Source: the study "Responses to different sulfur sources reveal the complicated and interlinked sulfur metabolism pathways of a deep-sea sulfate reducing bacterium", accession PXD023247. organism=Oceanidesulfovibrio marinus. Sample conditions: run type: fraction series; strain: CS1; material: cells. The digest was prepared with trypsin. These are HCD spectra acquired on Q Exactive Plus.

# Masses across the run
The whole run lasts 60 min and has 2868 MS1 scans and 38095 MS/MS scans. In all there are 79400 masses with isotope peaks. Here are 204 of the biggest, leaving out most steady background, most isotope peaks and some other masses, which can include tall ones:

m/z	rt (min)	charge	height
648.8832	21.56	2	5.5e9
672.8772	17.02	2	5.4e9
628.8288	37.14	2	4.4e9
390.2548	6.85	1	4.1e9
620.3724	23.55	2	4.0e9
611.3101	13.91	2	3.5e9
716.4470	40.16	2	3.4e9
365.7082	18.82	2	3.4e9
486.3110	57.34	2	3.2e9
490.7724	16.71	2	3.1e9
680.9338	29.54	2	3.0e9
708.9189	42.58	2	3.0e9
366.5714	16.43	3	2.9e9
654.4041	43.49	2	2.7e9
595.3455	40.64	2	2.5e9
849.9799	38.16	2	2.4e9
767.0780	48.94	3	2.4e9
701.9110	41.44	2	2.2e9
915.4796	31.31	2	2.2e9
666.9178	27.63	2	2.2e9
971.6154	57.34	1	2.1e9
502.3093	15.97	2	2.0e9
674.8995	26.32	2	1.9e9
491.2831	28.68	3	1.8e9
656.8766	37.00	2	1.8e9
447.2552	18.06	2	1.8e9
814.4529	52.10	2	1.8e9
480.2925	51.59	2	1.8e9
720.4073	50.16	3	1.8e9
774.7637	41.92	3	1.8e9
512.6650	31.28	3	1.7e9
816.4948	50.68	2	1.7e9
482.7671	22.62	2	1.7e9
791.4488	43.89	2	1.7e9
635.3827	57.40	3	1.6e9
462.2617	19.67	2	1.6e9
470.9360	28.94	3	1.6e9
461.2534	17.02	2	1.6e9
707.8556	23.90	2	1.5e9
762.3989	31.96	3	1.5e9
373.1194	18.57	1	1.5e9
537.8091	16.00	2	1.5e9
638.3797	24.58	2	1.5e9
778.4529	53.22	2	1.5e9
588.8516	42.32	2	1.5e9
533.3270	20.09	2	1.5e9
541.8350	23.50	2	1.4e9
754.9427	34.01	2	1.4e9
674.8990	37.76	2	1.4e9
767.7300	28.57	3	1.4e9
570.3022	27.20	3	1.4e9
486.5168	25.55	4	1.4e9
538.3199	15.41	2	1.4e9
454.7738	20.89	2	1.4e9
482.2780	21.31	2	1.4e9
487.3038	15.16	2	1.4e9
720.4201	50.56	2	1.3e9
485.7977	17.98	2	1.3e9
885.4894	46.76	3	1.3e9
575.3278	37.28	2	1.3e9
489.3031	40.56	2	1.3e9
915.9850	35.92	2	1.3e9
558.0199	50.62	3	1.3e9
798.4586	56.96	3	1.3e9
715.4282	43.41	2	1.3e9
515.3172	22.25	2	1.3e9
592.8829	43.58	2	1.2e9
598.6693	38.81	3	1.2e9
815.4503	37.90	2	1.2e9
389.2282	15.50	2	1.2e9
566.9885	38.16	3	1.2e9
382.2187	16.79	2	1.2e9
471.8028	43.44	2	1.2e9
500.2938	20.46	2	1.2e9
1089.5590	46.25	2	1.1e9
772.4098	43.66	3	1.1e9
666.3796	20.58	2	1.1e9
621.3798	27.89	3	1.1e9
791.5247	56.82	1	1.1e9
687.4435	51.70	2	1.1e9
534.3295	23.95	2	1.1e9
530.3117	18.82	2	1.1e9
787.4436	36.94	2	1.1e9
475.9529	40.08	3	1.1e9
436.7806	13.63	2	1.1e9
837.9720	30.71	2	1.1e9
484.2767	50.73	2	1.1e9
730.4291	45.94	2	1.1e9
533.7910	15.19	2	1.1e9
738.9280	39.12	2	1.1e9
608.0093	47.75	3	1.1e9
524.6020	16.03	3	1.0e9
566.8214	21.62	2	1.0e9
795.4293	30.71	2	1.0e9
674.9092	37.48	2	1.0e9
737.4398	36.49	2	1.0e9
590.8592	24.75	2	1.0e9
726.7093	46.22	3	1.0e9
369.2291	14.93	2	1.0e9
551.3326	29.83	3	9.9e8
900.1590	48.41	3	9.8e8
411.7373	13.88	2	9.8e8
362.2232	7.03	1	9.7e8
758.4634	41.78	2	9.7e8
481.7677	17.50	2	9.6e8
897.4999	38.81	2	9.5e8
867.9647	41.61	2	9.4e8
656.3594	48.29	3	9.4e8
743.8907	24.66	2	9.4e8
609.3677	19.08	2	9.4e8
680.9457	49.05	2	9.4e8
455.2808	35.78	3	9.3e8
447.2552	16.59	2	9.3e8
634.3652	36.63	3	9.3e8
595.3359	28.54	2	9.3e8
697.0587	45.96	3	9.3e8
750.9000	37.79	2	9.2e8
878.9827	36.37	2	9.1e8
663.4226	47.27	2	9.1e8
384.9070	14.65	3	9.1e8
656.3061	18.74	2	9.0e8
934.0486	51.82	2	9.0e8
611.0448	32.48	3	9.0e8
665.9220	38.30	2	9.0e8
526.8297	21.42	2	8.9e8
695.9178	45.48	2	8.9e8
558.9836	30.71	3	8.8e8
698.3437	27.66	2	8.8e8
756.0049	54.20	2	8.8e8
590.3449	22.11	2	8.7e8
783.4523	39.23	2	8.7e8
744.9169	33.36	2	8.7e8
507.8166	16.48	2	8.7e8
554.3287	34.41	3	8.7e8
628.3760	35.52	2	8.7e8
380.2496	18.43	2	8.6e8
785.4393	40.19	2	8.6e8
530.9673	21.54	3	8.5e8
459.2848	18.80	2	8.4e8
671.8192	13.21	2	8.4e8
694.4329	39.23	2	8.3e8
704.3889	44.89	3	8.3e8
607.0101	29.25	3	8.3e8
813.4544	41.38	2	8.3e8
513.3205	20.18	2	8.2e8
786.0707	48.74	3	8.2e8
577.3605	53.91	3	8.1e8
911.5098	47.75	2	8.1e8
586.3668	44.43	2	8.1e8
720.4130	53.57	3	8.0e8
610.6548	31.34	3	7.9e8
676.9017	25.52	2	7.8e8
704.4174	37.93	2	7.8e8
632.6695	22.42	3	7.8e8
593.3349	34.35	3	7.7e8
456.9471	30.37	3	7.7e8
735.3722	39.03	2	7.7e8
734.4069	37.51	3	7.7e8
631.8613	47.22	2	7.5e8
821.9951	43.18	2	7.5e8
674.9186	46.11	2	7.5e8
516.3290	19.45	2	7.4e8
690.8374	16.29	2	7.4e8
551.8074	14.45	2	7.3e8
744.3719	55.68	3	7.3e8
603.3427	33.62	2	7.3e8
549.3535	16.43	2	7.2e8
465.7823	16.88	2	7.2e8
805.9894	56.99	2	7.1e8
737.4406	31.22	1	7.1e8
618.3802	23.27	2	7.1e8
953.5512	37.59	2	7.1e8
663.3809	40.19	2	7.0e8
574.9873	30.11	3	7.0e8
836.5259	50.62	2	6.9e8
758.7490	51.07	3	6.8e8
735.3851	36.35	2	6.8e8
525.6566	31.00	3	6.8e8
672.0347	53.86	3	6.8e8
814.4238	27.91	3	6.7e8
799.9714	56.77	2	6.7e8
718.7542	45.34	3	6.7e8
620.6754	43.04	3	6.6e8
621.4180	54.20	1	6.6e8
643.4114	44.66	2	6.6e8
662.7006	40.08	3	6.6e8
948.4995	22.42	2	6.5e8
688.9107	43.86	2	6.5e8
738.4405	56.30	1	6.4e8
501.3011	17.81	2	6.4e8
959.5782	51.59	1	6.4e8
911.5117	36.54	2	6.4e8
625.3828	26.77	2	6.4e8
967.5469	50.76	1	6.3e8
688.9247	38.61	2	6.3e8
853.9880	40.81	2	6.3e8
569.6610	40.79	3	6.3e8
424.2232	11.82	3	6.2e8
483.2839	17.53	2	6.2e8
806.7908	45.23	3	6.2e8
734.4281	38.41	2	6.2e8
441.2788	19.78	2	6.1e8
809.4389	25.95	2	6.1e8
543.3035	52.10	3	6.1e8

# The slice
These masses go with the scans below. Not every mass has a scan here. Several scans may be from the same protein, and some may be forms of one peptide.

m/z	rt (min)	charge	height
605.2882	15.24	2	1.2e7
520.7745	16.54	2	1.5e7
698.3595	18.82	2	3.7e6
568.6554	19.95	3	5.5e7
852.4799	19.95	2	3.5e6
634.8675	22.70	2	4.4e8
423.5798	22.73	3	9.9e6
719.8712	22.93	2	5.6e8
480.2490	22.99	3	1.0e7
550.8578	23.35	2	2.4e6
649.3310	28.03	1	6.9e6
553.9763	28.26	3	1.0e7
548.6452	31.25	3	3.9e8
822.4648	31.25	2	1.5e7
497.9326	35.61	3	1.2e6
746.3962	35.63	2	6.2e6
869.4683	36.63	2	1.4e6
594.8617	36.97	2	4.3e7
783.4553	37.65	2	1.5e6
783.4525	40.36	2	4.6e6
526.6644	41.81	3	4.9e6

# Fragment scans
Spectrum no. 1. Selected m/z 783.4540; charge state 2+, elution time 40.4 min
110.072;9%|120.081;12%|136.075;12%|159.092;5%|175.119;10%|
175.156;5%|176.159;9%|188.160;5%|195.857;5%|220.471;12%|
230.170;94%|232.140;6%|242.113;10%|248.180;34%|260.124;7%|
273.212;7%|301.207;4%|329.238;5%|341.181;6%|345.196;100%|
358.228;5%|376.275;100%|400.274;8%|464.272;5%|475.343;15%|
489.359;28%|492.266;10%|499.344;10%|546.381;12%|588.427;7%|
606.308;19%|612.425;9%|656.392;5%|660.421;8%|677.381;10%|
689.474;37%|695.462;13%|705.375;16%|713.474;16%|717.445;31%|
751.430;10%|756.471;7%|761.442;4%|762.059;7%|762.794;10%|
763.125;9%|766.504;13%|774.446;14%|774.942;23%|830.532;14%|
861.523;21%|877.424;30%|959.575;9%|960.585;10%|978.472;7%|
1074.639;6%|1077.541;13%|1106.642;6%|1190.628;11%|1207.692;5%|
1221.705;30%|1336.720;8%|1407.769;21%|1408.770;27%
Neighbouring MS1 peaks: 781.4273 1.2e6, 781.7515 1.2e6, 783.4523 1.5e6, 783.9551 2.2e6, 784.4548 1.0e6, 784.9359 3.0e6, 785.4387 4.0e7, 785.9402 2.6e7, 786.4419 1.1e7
Suggested sequence: [+229.1629]-DFNVGDTVIK[+229.1629] (confidence 99%)
Protein: Flagellar biosynthesis protein FlgA (DQK91_14345, A0A6P1ZDE8)
Annotation: immonium F (120.08), intact tag (230.17), b1 (345.20), y1 (376.28), a2 (464.27), y2 (489.36), b2 (492.27), y3 (588.43), b3 (606.31), a4 (677.38), y4 (689.47), b4 (705.38), parent-H2O^2 (774.45), parent-NH3^2 (774.94), y6 (861.52), b6 (877.42), y7 (960.59), b7 (978.47), y8 (1074.64), b8 (1077.54), b9 (1190.63), y9 (1221.71)

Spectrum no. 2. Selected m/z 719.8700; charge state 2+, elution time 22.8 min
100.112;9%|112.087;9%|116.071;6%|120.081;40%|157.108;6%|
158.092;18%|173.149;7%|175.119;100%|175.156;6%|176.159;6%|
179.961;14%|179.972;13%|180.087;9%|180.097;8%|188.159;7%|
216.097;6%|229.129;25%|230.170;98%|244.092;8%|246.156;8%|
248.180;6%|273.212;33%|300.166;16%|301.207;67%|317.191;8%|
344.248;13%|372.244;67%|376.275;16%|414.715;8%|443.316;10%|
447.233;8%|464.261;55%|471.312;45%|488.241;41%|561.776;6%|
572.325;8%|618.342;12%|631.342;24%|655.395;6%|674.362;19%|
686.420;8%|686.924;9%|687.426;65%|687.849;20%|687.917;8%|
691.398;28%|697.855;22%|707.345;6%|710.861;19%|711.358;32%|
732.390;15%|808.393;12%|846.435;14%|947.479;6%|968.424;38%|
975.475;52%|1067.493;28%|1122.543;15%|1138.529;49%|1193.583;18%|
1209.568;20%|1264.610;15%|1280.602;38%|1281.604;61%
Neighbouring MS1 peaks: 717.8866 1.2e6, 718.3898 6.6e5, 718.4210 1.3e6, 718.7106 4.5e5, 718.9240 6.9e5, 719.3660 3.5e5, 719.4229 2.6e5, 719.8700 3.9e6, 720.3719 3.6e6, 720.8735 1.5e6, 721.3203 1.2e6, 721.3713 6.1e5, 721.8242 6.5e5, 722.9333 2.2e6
Suggested sequence: [+229.1629]-AAVC[+57.0215]TNEFAAR (confidence 99%)
Protein: Ribose 5-phosphate isomerase B (rpiB, A0A6P1ZMN2)
Annotation: immonium R-NH3 (112.09), immonium F (120.08), y1-H2O (157.11), y1-NH3 (158.09), y1 (175.12), TN internal (216.10), y2-NH3 (229.13), intact tag (230.17), NE internal (244.09), y2 (246.16), a1 (273.21), y3-NH3 (300.17), b1 (301.21), y3 (317.19), a2 (344.25), b2 (372.24), a3 (443.32), y4-NH3 (447.23), y4 (464.26), b3 (471.31), b4 (631.34), y6 (707.35), parent-H2O^2 (710.86), parent-NH3^2 (711.36), b5 (732.39), y7 (808.39), b6 (846.44), a7 (947.48), y8 (968.42), b7 (975.48), y9 (1067.49), b8 (1122.54), y10 (1138.53), b9 (1193.58), b10 (1264.61)

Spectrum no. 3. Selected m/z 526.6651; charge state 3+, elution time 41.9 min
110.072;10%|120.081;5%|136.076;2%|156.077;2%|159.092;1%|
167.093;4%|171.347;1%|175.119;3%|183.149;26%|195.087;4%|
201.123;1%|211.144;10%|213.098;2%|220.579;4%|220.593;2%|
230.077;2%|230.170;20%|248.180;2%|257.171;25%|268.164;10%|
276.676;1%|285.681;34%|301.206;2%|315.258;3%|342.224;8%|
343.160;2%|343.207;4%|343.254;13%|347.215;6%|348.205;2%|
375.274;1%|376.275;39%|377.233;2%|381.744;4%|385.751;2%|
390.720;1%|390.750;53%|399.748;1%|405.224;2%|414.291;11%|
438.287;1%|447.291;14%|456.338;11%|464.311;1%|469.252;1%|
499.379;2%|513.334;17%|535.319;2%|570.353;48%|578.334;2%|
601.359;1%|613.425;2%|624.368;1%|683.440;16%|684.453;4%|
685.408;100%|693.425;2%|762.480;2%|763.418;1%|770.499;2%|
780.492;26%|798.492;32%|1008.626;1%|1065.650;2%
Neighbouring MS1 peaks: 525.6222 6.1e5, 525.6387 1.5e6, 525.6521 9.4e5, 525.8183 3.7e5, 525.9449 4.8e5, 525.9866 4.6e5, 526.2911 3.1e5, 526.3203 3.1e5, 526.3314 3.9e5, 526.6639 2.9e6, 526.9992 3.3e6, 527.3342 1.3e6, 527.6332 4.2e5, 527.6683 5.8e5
Suggested sequence: [+229.1629]-ILNDIPIGHK[+229.1629] (confidence 99%)
Protein: Flagellar biosynthesis protein FlgA (DQK91_14345, A0A6P1ZDE8)
Annotation: immonium H (110.07), GH-CO internal (167.09), IP-CO internal (183.15), GH internal (195.09), IP internal (211.14), ND internal (230.08), intact tag (230.17), y2^2 (257.17), PIG internal (268.16), y3^2 (285.68), a1 (315.26), y4^2 (342.22), LND internal (343.16), b1 (343.25), y1 (376.28), y5^2 (390.75), PIGH internal (405.22), y6^2 (447.29), b2 (456.34), y2 (513.33), y3 (570.35), y4 (683.44), b4 (685.41), a5 (770.50), y5 (780.49), b5 (798.49), b7 (1008.63), b8 (1065.65)

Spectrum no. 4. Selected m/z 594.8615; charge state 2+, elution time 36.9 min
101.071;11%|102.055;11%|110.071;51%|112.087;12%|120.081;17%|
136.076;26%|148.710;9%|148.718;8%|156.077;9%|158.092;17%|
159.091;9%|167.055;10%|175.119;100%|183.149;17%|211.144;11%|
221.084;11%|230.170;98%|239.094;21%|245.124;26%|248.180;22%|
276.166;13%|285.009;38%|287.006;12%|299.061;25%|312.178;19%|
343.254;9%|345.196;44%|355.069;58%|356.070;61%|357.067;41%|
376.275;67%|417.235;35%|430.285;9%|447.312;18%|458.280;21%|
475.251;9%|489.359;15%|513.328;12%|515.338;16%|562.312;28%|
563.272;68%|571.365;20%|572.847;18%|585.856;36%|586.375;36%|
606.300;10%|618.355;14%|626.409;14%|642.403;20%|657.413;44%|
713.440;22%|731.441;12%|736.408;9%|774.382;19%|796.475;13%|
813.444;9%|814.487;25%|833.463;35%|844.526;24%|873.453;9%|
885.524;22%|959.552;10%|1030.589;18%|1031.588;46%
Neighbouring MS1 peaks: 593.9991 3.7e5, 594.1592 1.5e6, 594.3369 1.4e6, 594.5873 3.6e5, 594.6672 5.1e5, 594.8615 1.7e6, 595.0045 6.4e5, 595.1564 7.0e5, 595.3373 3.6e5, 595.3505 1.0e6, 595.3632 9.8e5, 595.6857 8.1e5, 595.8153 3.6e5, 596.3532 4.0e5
Suggested sequence: [+229.1629]-DLLAATISR (confidence 99%)
Protein: CBS domain-containing protein (DQK91_06925, A0A6P1ZLU2)
Annotation: immonium R-NH3 (112.09), y1-NH3 (158.09), y1 (175.12), intact tag (230.17), y2-NH3 (245.12), b1 (345.20), a2 (430.29), b2 (458.28), b3 (571.37), parent-H2O^2 (585.86), y6 (618.36), b4 (642.40), b5 (713.44), y7 (731.44), b6-H2O (796.48), b6 (814.49), y8 (844.53)

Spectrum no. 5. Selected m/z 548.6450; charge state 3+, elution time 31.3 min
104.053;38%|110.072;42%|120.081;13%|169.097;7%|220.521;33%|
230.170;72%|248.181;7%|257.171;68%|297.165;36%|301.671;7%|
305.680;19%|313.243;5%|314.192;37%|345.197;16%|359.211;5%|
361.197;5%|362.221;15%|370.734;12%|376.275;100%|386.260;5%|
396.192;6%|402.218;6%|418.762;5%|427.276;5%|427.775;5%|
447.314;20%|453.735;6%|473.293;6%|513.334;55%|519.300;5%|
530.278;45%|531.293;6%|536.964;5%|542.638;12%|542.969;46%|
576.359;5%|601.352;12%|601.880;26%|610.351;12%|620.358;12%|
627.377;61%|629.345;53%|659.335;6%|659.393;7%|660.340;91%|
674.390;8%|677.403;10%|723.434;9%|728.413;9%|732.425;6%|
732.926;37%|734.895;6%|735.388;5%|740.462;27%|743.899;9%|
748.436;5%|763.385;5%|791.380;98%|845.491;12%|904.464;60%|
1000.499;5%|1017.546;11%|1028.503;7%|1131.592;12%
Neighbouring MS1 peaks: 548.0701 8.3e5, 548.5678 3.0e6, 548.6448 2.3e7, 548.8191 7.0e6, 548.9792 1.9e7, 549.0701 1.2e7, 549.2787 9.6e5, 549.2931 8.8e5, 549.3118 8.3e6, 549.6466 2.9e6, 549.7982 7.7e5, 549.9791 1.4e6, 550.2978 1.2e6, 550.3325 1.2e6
Suggested sequence: [+229.1629]-ETAEMLLNHK[+229.1629] (confidence 99%)
Protein: CBS domain-containing protein (DQK91_06925, A0A6P1ZLU2)
Annotation: immonium M (104.05), immonium H (110.07), intact tag (230.17), y2^2 (257.17), y3-NH3^2 (305.68), y3^2 (314.19), b1 (359.21), y4-NH3^2 (362.22), y4^2 (370.73), y1 (376.28), y5-NH3^2 (418.76), y5^2 (427.28), y5^2 13C (427.78), y2 (513.33), b3 (531.29), parent-H2O^3 (542.64), parent-NH3^3 (542.97), y3-NH3 (610.35), y3 (627.38), b4 (660.34), y4-NH3 (723.43), y4 (740.46), a5 (763.39), b5 (791.38), b6 (904.46), b7 (1017.55), b8 (1131.59)

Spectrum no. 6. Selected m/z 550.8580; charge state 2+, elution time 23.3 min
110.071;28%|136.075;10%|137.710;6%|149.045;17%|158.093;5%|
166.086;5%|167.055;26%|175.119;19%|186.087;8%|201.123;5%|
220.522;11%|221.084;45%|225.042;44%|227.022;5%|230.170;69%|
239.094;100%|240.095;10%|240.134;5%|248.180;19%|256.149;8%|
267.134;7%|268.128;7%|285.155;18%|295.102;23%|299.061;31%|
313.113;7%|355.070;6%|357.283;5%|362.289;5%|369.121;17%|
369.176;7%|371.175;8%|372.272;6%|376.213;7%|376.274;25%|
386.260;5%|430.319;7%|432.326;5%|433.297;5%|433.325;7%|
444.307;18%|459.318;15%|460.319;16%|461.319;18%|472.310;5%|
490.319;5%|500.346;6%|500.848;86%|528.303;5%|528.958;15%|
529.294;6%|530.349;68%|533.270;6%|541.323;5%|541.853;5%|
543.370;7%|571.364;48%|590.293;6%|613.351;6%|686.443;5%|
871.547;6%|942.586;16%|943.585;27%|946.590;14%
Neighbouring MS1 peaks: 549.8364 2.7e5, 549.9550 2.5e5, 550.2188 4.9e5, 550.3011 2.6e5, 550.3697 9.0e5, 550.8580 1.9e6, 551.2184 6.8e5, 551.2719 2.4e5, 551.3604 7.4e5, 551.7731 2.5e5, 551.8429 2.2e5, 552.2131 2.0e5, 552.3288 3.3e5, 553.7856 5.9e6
Suggested sequence: unknown

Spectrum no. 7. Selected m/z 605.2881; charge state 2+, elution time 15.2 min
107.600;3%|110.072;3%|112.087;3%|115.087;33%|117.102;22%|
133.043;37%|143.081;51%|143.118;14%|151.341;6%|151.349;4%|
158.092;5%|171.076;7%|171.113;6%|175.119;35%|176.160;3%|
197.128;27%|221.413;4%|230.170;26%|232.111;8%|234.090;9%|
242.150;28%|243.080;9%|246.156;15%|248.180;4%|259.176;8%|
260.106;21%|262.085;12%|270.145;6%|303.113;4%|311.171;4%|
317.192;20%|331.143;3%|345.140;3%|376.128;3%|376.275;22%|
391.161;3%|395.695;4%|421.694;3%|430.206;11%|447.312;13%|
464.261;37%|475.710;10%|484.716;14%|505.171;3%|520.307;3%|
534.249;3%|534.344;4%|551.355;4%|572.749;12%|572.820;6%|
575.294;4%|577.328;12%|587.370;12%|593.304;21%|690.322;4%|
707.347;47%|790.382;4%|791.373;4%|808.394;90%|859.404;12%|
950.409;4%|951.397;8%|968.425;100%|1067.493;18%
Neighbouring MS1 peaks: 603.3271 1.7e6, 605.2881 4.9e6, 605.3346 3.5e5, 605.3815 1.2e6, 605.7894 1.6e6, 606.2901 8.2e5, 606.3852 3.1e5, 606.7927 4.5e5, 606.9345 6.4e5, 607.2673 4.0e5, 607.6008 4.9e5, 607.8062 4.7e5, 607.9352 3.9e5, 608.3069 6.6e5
Compared with scan 2, this peptide measures about 229.16 Da lighter. The peaks in common include scan 2's y1, y2, y3, y4, y6, y7, y8 and y9. Moved by the same mass: that scan's b2 to 143.08, b3 to 242.15.
Suggested sequence: AAVC[+57.0215]TNEFAAR (confidence 99%)
Protein: Ribose 5-phosphate isomerase B (rpiB, A0A6P1ZMN2)
Annotation: immonium R-NH3 (112.09), a2 (115.09), immonium C(cam) (133.04), b2 (143.08), AV-CO internal (143.12), y1-NH3 (158.09), AV internal (171.11), y1 (175.12), VC[+57.0215]-CO internal (232.11), C[+57.0215]T-CO internal (234.09), b3 (242.15), y2 (246.16), VC[+57.0215] internal (260.11), C[+57.0215]T internal (262.09), y3 (317.19), AVC[+57.0215] internal (331.14), TNE internal (345.14), C[+57.0215]TN internal (376.13), NEF internal (391.16), y7-H2O^2 (395.70), y4 (464.26), y8-H2O^2 (475.71), y8^2 (484.72), C[+57.0215]TNE internal (505.17), y9^2 (534.25), y5-H2O (575.29), y5 (593.30), y6-NH3 (690.32), y6 (707.35), y7-H2O (790.38), y7-NH3 (791.37), y7 (808.39), y8-H2O (950.41), y8-NH3 (951.40), y8 (968.43), y9 (1067.49)

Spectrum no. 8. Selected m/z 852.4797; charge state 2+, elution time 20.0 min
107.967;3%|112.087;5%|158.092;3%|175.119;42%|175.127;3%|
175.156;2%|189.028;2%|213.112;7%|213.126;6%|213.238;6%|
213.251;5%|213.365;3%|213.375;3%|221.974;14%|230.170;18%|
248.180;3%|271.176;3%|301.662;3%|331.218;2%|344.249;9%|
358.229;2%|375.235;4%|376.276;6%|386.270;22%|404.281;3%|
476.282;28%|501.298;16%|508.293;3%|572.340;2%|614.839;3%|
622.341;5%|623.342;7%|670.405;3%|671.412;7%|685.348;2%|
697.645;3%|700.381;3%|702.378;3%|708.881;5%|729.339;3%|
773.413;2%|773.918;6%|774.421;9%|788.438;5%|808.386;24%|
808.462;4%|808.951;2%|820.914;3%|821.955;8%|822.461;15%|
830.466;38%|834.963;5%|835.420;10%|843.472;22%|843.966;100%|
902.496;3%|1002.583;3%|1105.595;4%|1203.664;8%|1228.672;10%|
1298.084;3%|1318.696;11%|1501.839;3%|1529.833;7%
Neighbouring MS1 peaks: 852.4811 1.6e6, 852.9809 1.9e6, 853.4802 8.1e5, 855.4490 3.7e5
Suggested sequence: [+229.1629]-RDVTTVTPETSIR (confidence 99%)
Protein: CBS domain-containing protein (DQK91_06925, A0A6P1ZLU2)
Annotation: immonium R-NH3 (112.09), y1-NH3 (158.09), y1 (175.12), intact tag (230.17), y2-NH3 (271.18), y3 (375.24), b1 (386.27), y4 (476.28), b2 (501.30), b9^2 (614.84), y6-NH3 (685.35), y6 (702.38), b11^2 (708.88), parent-H2O^2 (843.47), parent-NH3^2 (843.97), y8 (902.50), b7 (1002.58), y11 (1203.66), b9 (1228.67), y12 (1318.70), a12 (1501.84), b12 (1529.83)

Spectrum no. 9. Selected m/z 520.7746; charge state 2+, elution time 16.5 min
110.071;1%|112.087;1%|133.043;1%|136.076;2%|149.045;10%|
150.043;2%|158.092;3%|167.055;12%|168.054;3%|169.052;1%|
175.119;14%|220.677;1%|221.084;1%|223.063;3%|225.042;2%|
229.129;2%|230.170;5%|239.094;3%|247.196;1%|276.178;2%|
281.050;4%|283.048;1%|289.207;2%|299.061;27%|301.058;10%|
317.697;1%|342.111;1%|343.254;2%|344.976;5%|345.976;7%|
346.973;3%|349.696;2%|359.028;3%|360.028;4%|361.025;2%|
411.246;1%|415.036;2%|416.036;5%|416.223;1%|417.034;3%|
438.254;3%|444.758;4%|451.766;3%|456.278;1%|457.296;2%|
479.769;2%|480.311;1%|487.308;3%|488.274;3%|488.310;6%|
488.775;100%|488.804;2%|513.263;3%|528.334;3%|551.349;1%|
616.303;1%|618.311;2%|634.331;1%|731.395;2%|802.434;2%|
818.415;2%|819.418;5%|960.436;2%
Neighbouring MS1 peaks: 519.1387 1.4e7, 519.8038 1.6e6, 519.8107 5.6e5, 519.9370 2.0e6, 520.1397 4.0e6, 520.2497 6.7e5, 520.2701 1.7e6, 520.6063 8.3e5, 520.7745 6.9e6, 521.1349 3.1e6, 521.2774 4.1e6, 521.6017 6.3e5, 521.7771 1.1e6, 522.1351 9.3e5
Suggested sequence: [+229.1629]-SMM[+15.9949]SLAR (confidence 30%); [+229.1629]-SM[+15.9949]MSLAR (confidence 30%)
The site of the modification is ambiguous.
Protein: CBS domain-containing protein (DQK91_06925, A0A6P1ZLU2), if the peptide is right
Annotation (best match): immonium R-NH3 (112.09), y1-NH3 (158.09), y1 (175.12), y2-NH3 (229.13), intact tag (230.17), a1 (289.21), parent-CH4SO^2 (488.78), b4-CH4SO (618.31), b5-CH4SO (731.40), b6-CH4SO (802.43)

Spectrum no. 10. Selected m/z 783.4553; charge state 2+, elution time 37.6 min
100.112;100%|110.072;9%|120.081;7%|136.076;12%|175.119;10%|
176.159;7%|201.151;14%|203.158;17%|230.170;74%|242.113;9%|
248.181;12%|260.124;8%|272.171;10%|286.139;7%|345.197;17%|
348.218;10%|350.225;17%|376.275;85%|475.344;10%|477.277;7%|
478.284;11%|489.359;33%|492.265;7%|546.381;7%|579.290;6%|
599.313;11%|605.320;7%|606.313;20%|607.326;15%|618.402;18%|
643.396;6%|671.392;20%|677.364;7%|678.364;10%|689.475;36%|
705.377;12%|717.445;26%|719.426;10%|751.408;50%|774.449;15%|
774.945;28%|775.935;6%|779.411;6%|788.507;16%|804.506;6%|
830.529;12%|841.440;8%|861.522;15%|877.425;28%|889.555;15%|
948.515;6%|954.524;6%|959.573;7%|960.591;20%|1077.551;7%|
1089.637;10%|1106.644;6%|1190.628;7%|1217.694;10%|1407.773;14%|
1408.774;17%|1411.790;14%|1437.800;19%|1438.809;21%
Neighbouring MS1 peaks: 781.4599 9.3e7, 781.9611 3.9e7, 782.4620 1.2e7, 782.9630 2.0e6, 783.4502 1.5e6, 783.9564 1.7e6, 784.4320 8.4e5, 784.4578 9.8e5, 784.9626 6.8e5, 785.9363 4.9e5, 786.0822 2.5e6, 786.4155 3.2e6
The same precursor as scan 1, but 3 min earlier. Shared peaks include that scan's b4, b6, b9, y1, y2, y4, y6 and y7.
Suggested sequence: [+229.1629]-DFNVGDTVIK[+229.1629] (confidence 99%)
Protein: Flagellar biosynthesis protein FlgA (DQK91_14345, A0A6P1ZDE8)
Annotation: immonium F (120.08), intact tag (230.17), b1 (345.20), y1 (376.28), y2 (489.36), b2 (492.27), b3 (606.31), y4 (689.48), b4 (705.38), parent-H2O^2 (774.45), y5 (804.51), y6 (861.52), b6 (877.43), y7 (960.59), b9 (1190.63)

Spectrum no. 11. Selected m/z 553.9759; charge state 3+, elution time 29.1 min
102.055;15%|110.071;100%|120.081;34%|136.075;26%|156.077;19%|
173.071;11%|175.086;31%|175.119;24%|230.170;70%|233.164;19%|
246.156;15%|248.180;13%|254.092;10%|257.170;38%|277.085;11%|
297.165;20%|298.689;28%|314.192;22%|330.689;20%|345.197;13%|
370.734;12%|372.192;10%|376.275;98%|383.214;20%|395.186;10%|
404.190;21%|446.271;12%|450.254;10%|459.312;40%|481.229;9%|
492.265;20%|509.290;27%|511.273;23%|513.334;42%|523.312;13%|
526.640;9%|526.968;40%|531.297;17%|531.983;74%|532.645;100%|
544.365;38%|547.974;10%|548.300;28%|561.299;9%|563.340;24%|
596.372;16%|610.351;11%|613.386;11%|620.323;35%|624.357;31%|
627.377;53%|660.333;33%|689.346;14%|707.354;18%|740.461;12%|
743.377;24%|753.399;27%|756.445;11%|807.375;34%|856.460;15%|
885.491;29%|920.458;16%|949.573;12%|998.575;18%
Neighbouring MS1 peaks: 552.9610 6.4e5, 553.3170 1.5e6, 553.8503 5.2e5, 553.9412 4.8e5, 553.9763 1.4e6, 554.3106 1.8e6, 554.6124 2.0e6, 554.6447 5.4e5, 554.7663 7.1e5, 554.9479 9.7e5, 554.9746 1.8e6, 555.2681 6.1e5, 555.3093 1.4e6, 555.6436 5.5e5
Against scan 5, this peptide measures about 15.99 Da heavier. The peaks in common include scan 5's b4, y1, y2, y2^2, y3, y3^2, y4 and y4^2. Moved by the same mass: that scan's b5 to 807.38, b6 to 920.46.
Suggested sequence: [+229.1629]-ETAEM[+15.9949]LLNHK[+229.1629] (confidence 99%)
Protein: CBS domain-containing protein (DQK91_06925, A0A6P1ZLU2)
Annotation: immonium E (102.06), immonium H (110.07), intact tag (230.17), y2^2 (257.17), y3^2 (314.19), y4^2 (370.73), y1 (376.28), y2 (513.33), b3 (531.30), parent-CH4SO^3 (532.65), parent-H2O^3 (547.97), parent-NH3^3 (548.30), y3-NH3 (610.35), y3 (627.38), b4 (660.33), y4 (740.46), b5-CH4SO (743.38), b5 (807.38), b6-CH4SO (856.46), b6 (920.46)

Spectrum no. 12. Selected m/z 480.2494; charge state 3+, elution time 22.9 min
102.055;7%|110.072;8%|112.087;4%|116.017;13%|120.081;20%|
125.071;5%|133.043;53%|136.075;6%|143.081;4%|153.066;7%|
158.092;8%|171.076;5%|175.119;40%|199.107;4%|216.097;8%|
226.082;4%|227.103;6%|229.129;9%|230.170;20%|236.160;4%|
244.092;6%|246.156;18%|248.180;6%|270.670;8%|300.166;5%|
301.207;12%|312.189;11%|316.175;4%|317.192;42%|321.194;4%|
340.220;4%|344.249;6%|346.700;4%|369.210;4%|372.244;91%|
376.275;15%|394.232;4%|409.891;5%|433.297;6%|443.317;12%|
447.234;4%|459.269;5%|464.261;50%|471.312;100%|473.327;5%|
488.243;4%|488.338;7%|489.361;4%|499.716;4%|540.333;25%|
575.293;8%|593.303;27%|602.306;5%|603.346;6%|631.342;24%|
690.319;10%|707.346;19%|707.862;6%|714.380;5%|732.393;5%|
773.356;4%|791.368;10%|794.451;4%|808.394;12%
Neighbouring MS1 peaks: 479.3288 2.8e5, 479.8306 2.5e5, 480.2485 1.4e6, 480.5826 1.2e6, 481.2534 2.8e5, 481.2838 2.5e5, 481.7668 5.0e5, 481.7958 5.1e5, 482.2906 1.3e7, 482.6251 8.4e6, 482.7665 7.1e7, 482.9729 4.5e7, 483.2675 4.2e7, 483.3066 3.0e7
Same neutral mass as scan 2, at another charge and at about the same time. The peaks in common include that scan's b4, b5, y1, y2, y3, y4, y6 and y7.
Suggested sequence: [+229.1629]-AAVC[+57.0215]TNEFAAR (confidence 99%)
Protein: Ribose 5-phosphate isomerase B (rpiB, A0A6P1ZMN2)
Annotation: immonium E (102.06), immonium R-NH3 (112.09), immonium F (120.08), immonium C(cam) (133.04), AA internal (143.08), y1-NH3 (158.09), y1 (175.12), TN internal (216.10), NE-H2O internal (226.08), y2-NH3 (229.13), intact tag (230.17), NE internal (244.09), y2 (246.16), y3-NH3 (300.17), b1 (301.21), y3 (317.19), a2 (344.25), b2 (372.24), a3 (443.32), y4-NH3 (447.23), y4 (464.26), b3 (471.31), y5-H2O (575.29), y5 (593.30), a4 (603.35), b4 (631.34), y6-NH3 (690.32), y6 (707.35), b5-H2O (714.38), b5 (732.39), y7-NH3 (791.37), y7 (808.39)

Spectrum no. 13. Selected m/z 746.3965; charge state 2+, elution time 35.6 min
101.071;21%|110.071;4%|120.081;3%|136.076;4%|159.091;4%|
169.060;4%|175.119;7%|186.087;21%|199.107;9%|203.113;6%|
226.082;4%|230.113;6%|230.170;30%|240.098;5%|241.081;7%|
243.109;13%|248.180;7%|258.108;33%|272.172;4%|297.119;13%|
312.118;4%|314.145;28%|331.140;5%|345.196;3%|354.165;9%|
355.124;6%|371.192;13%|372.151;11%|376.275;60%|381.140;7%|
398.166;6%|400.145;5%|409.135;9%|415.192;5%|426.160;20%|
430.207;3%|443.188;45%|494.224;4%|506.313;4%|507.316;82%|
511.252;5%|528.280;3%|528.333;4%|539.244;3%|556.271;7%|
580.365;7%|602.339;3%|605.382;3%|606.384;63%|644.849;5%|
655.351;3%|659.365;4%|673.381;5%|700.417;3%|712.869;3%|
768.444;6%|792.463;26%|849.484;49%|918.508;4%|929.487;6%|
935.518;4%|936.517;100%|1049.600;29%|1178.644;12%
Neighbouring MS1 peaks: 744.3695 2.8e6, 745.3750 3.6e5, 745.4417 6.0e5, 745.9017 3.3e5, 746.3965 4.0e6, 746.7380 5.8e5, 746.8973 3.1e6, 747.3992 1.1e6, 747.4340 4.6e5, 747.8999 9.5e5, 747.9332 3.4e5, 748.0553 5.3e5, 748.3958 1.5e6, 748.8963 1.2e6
Suggested sequence: ANQEISGWVMK[+229.1629] (confidence 99%)
Protein: Flagellar biosynthesis protein FlgA (DQK91_14345, A0A6P1ZDE8)
Annotation: immonium Q (101.07), immonium W (159.09), b2-NH3 (169.06), b2 (186.09), QE-CO internal (230.11), intact tag (230.17), QE-H2O internal (240.10), NQ internal (243.11), QE internal (258.11), b3-NH3 (297.12), b3 (314.15), SGW internal (331.14), QEI internal (371.19), NQE internal (372.15), y1 (376.28), a4 (415.19), b4-NH3 (426.16), SGWV internal (430.21), b4 (443.19), y2 (507.32), a5 (528.28), b5-NH3 (539.24), b5 (556.27), y3 (606.38), y9-H2O^2 (644.85), y4 (792.46), y5 (849.48), y6-H2O (918.51), y6 (936.52), y7 (1049.60), y8 (1178.64)

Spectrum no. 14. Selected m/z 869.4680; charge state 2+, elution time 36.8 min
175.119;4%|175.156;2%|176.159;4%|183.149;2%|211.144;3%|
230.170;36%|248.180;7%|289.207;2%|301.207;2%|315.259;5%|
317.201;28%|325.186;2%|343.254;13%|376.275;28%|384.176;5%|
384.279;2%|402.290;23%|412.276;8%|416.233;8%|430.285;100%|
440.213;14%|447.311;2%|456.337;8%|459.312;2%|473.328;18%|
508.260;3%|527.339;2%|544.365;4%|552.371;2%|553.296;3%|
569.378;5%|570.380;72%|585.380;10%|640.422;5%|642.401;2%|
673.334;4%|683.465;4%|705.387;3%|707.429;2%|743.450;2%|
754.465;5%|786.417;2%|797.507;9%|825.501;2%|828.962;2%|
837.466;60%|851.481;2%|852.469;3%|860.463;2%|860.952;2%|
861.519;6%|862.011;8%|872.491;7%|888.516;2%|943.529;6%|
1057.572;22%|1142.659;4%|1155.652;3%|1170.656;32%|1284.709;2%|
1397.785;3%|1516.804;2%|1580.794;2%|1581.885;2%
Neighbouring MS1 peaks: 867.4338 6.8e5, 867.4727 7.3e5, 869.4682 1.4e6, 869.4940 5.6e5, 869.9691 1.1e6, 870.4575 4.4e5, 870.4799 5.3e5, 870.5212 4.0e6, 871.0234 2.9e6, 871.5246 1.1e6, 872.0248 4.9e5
Suggested sequence: no reliable match

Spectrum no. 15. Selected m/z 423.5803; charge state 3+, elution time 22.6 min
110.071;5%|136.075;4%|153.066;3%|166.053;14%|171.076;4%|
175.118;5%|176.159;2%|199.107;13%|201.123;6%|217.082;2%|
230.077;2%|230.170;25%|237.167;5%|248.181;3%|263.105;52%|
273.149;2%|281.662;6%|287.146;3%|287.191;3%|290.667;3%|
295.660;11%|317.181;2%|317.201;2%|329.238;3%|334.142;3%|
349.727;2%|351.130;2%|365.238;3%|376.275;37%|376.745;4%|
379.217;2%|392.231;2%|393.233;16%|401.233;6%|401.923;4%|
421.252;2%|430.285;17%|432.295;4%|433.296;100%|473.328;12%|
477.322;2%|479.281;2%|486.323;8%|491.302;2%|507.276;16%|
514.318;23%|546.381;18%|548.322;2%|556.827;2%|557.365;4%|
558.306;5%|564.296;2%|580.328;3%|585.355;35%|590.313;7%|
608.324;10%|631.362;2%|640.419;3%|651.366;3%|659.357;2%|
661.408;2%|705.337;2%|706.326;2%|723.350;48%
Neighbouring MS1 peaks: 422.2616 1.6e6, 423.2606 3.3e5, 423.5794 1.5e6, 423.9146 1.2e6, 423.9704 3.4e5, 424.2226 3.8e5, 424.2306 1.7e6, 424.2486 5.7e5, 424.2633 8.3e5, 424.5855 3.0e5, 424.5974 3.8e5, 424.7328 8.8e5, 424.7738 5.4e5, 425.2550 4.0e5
Suggested sequence: [+229.1629]-YNTDIGK[+229.1629] (confidence 99%)
Protein: Flagellar biosynthesis protein FlgA (DQK91_14345, A0A6P1ZDE8)
Annotation: immonium Y (136.08), TD internal (217.08), intact tag (230.17), a1 (365.24), y1 (376.28), b1 (393.23), y2 (433.30), a2 (479.28), b2 (507.28), y3 (546.38), a3 (580.33), b3-H2O (590.31), b3 (608.32), y4 (661.41), b4-H2O (705.34), b4-NH3 (706.33), b4 (723.35)

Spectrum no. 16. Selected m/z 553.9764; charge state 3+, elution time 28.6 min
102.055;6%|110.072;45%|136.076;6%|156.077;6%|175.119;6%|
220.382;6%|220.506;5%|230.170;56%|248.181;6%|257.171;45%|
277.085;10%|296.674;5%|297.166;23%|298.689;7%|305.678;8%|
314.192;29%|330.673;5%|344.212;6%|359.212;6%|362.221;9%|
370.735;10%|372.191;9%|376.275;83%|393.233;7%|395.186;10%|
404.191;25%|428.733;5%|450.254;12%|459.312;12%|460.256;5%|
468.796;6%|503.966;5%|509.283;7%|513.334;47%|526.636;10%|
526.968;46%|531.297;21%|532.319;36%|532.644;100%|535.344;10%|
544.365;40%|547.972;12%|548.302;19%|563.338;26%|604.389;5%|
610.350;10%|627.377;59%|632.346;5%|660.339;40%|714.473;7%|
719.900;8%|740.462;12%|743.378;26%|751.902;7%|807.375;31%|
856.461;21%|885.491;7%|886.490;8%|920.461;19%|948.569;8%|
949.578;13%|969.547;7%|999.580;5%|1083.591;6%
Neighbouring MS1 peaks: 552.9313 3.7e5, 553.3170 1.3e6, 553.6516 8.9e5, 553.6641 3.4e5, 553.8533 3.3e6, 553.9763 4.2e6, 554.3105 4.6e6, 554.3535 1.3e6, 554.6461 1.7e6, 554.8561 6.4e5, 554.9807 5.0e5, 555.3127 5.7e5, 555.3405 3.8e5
Same precursor as scan 11. The peaks in common include scan 11's b6, y1, y2, y2^2, y3, y3^2, y4 and y4^2.
Suggested sequence: [+229.1629]-ETAEM[+15.9949]LLNHK[+229.1629] (confidence 99%)
Protein: CBS domain-containing protein (DQK91_06925, A0A6P1ZLU2)
Annotation: immonium E (102.06), immonium H (110.07), intact tag (230.17), y2^2 (257.17), EM[+15.9949] internal (277.09), y3-NH3^2 (305.68), y3^2 (314.19), b1 (359.21), y4-NH3^2 (362.22), y4^2 (370.74), y1 (376.28), b2 (460.26), y2 (513.33), b3 (531.30), parent-CH4SO^3 (532.64), parent-H2O^3 (547.97), parent-NH3^3 (548.30), y3-NH3 (610.35), y3 (627.38), a4 (632.35), b4 (660.34), y4 (740.46), b5-CH4SO (743.38), b5 (807.38), b6-CH4SO (856.46), b6 (920.46), b7-CH4SO (969.55), b8-CH4SO (1083.59)

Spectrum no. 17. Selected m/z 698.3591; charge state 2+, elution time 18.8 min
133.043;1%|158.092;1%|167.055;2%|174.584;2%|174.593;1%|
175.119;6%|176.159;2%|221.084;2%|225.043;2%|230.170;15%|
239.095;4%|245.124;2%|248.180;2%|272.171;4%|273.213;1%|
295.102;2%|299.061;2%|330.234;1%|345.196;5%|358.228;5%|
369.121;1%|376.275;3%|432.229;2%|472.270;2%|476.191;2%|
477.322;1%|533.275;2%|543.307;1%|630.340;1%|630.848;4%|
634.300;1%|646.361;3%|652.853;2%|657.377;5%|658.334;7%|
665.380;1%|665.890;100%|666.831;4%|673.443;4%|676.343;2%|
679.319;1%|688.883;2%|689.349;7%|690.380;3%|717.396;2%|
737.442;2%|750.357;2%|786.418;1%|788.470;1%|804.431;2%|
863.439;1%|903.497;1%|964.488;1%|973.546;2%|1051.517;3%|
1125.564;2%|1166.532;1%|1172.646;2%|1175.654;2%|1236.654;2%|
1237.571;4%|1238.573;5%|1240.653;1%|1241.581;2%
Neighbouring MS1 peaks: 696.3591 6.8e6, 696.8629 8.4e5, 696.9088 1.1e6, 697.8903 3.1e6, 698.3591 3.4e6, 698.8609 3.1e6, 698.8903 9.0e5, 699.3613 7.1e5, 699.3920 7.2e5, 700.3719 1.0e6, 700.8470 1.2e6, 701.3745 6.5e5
Suggested sequence: [+229.1629]-DSTIASVC[+57.0215]ASR (confidence 99%)
Protein: Glycosyltransferase (E8L03_02995, A0ABX6NDX1)
Annotation: immonium C(cam) (133.04), y1-NH3 (158.09), y1 (175.12), intact tag (230.17), y2-NH3 (245.12), b1 (345.20), b2 (432.23), y4-NH3 (476.19), b3 (533.28), b4 (646.36), y6 (679.32), parent-H2O^2 (689.35), b5 (717.40), y7 (750.36), b6-H2O (786.42), b6 (804.43), y8 (863.44), b7 (903.50), y9 (964.49), y10 (1051.52)

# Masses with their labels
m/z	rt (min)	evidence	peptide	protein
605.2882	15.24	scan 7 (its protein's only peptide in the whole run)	AAVC[+57.0215]TNEFAAR	rpiB (rests on one peptide)
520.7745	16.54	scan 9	[+229.1629]-SMM[+15.9949]SLAR (only a guess)	CBS domain-containing protein (A0A6P1ZLU2), if the peptide is right
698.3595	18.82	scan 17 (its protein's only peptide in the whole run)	[+229.1629]-DSTIASVC[+57.0215]ASR	Glycosyltransferase (A0ABX6NDX1) (rests on one peptide)
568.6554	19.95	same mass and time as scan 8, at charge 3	[+229.1629]-RDVTTVTPETSIR	CBS domain-containing protein (A0A6P1ZLU2)
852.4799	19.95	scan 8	[+229.1629]-RDVTTVTPETSIR	CBS domain-containing protein (A0A6P1ZLU2)
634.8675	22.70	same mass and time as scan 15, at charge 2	[+229.1629]-YNTDIGK[+229.1629]	Flagellar biosynthesis protein FlgA (A0A6P1ZDE8)
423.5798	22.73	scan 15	[+229.1629]-YNTDIGK[+229.1629]	Flagellar biosynthesis protein FlgA (A0A6P1ZDE8)
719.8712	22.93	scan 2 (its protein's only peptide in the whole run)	[+229.1629]-AAVC[+57.0215]TNEFAAR	rpiB (rests on one peptide)
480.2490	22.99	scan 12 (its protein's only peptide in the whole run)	[+229.1629]-AAVC[+57.0215]TNEFAAR	rpiB (rests on one peptide)
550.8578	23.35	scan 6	unassigned	-
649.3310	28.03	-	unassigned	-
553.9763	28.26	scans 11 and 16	[+229.1629]-ETAEM[+15.9949]LLNHK[+229.1629]	CBS domain-containing protein (A0A6P1ZLU2)
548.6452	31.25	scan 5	[+229.1629]-ETAEMLLNHK[+229.1629]	CBS domain-containing protein (A0A6P1ZLU2)
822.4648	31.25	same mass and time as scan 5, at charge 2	[+229.1629]-ETAEMLLNHK[+229.1629]	CBS domain-containing protein (A0A6P1ZLU2)
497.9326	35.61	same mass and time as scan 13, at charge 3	ANQEISGWVMK[+229.1629]	Flagellar biosynthesis protein FlgA (A0A6P1ZDE8)
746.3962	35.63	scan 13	ANQEISGWVMK[+229.1629]	Flagellar biosynthesis protein FlgA (A0A6P1ZDE8)
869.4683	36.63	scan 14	unassigned	-
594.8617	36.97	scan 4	[+229.1629]-DLLAATISR	CBS domain-containing protein (A0A6P1ZLU2)
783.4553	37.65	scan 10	[+229.1629]-DFNVGDTVIK[+229.1629]	Flagellar biosynthesis protein FlgA (A0A6P1ZDE8)
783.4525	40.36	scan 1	[+229.1629]-DFNVGDTVIK[+229.1629]	Flagellar biosynthesis protein FlgA (A0A6P1ZDE8)
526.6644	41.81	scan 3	[+229.1629]-ILNDIPIGHK[+229.1629]	Flagellar biosynthesis protein FlgA (A0A6P1ZDE8)

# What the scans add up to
- Scans 1, 3, 10, 13 and 15: 4 peptides of Flagellar biosynthesis protein FlgA (DQK91_14345, A0A6P1ZDE8). These scans cover residues 24-34, 43-52 and 57-73 of its 94 residues.
- Scans 4, 5, 8, 11 and 16: 3 peptides of CBS domain-containing protein (DQK91_06925, A0A6P1ZLU2). These scans cover residues 53-61 and 85-107 of its 153 residues. Scan 9 may belong here too.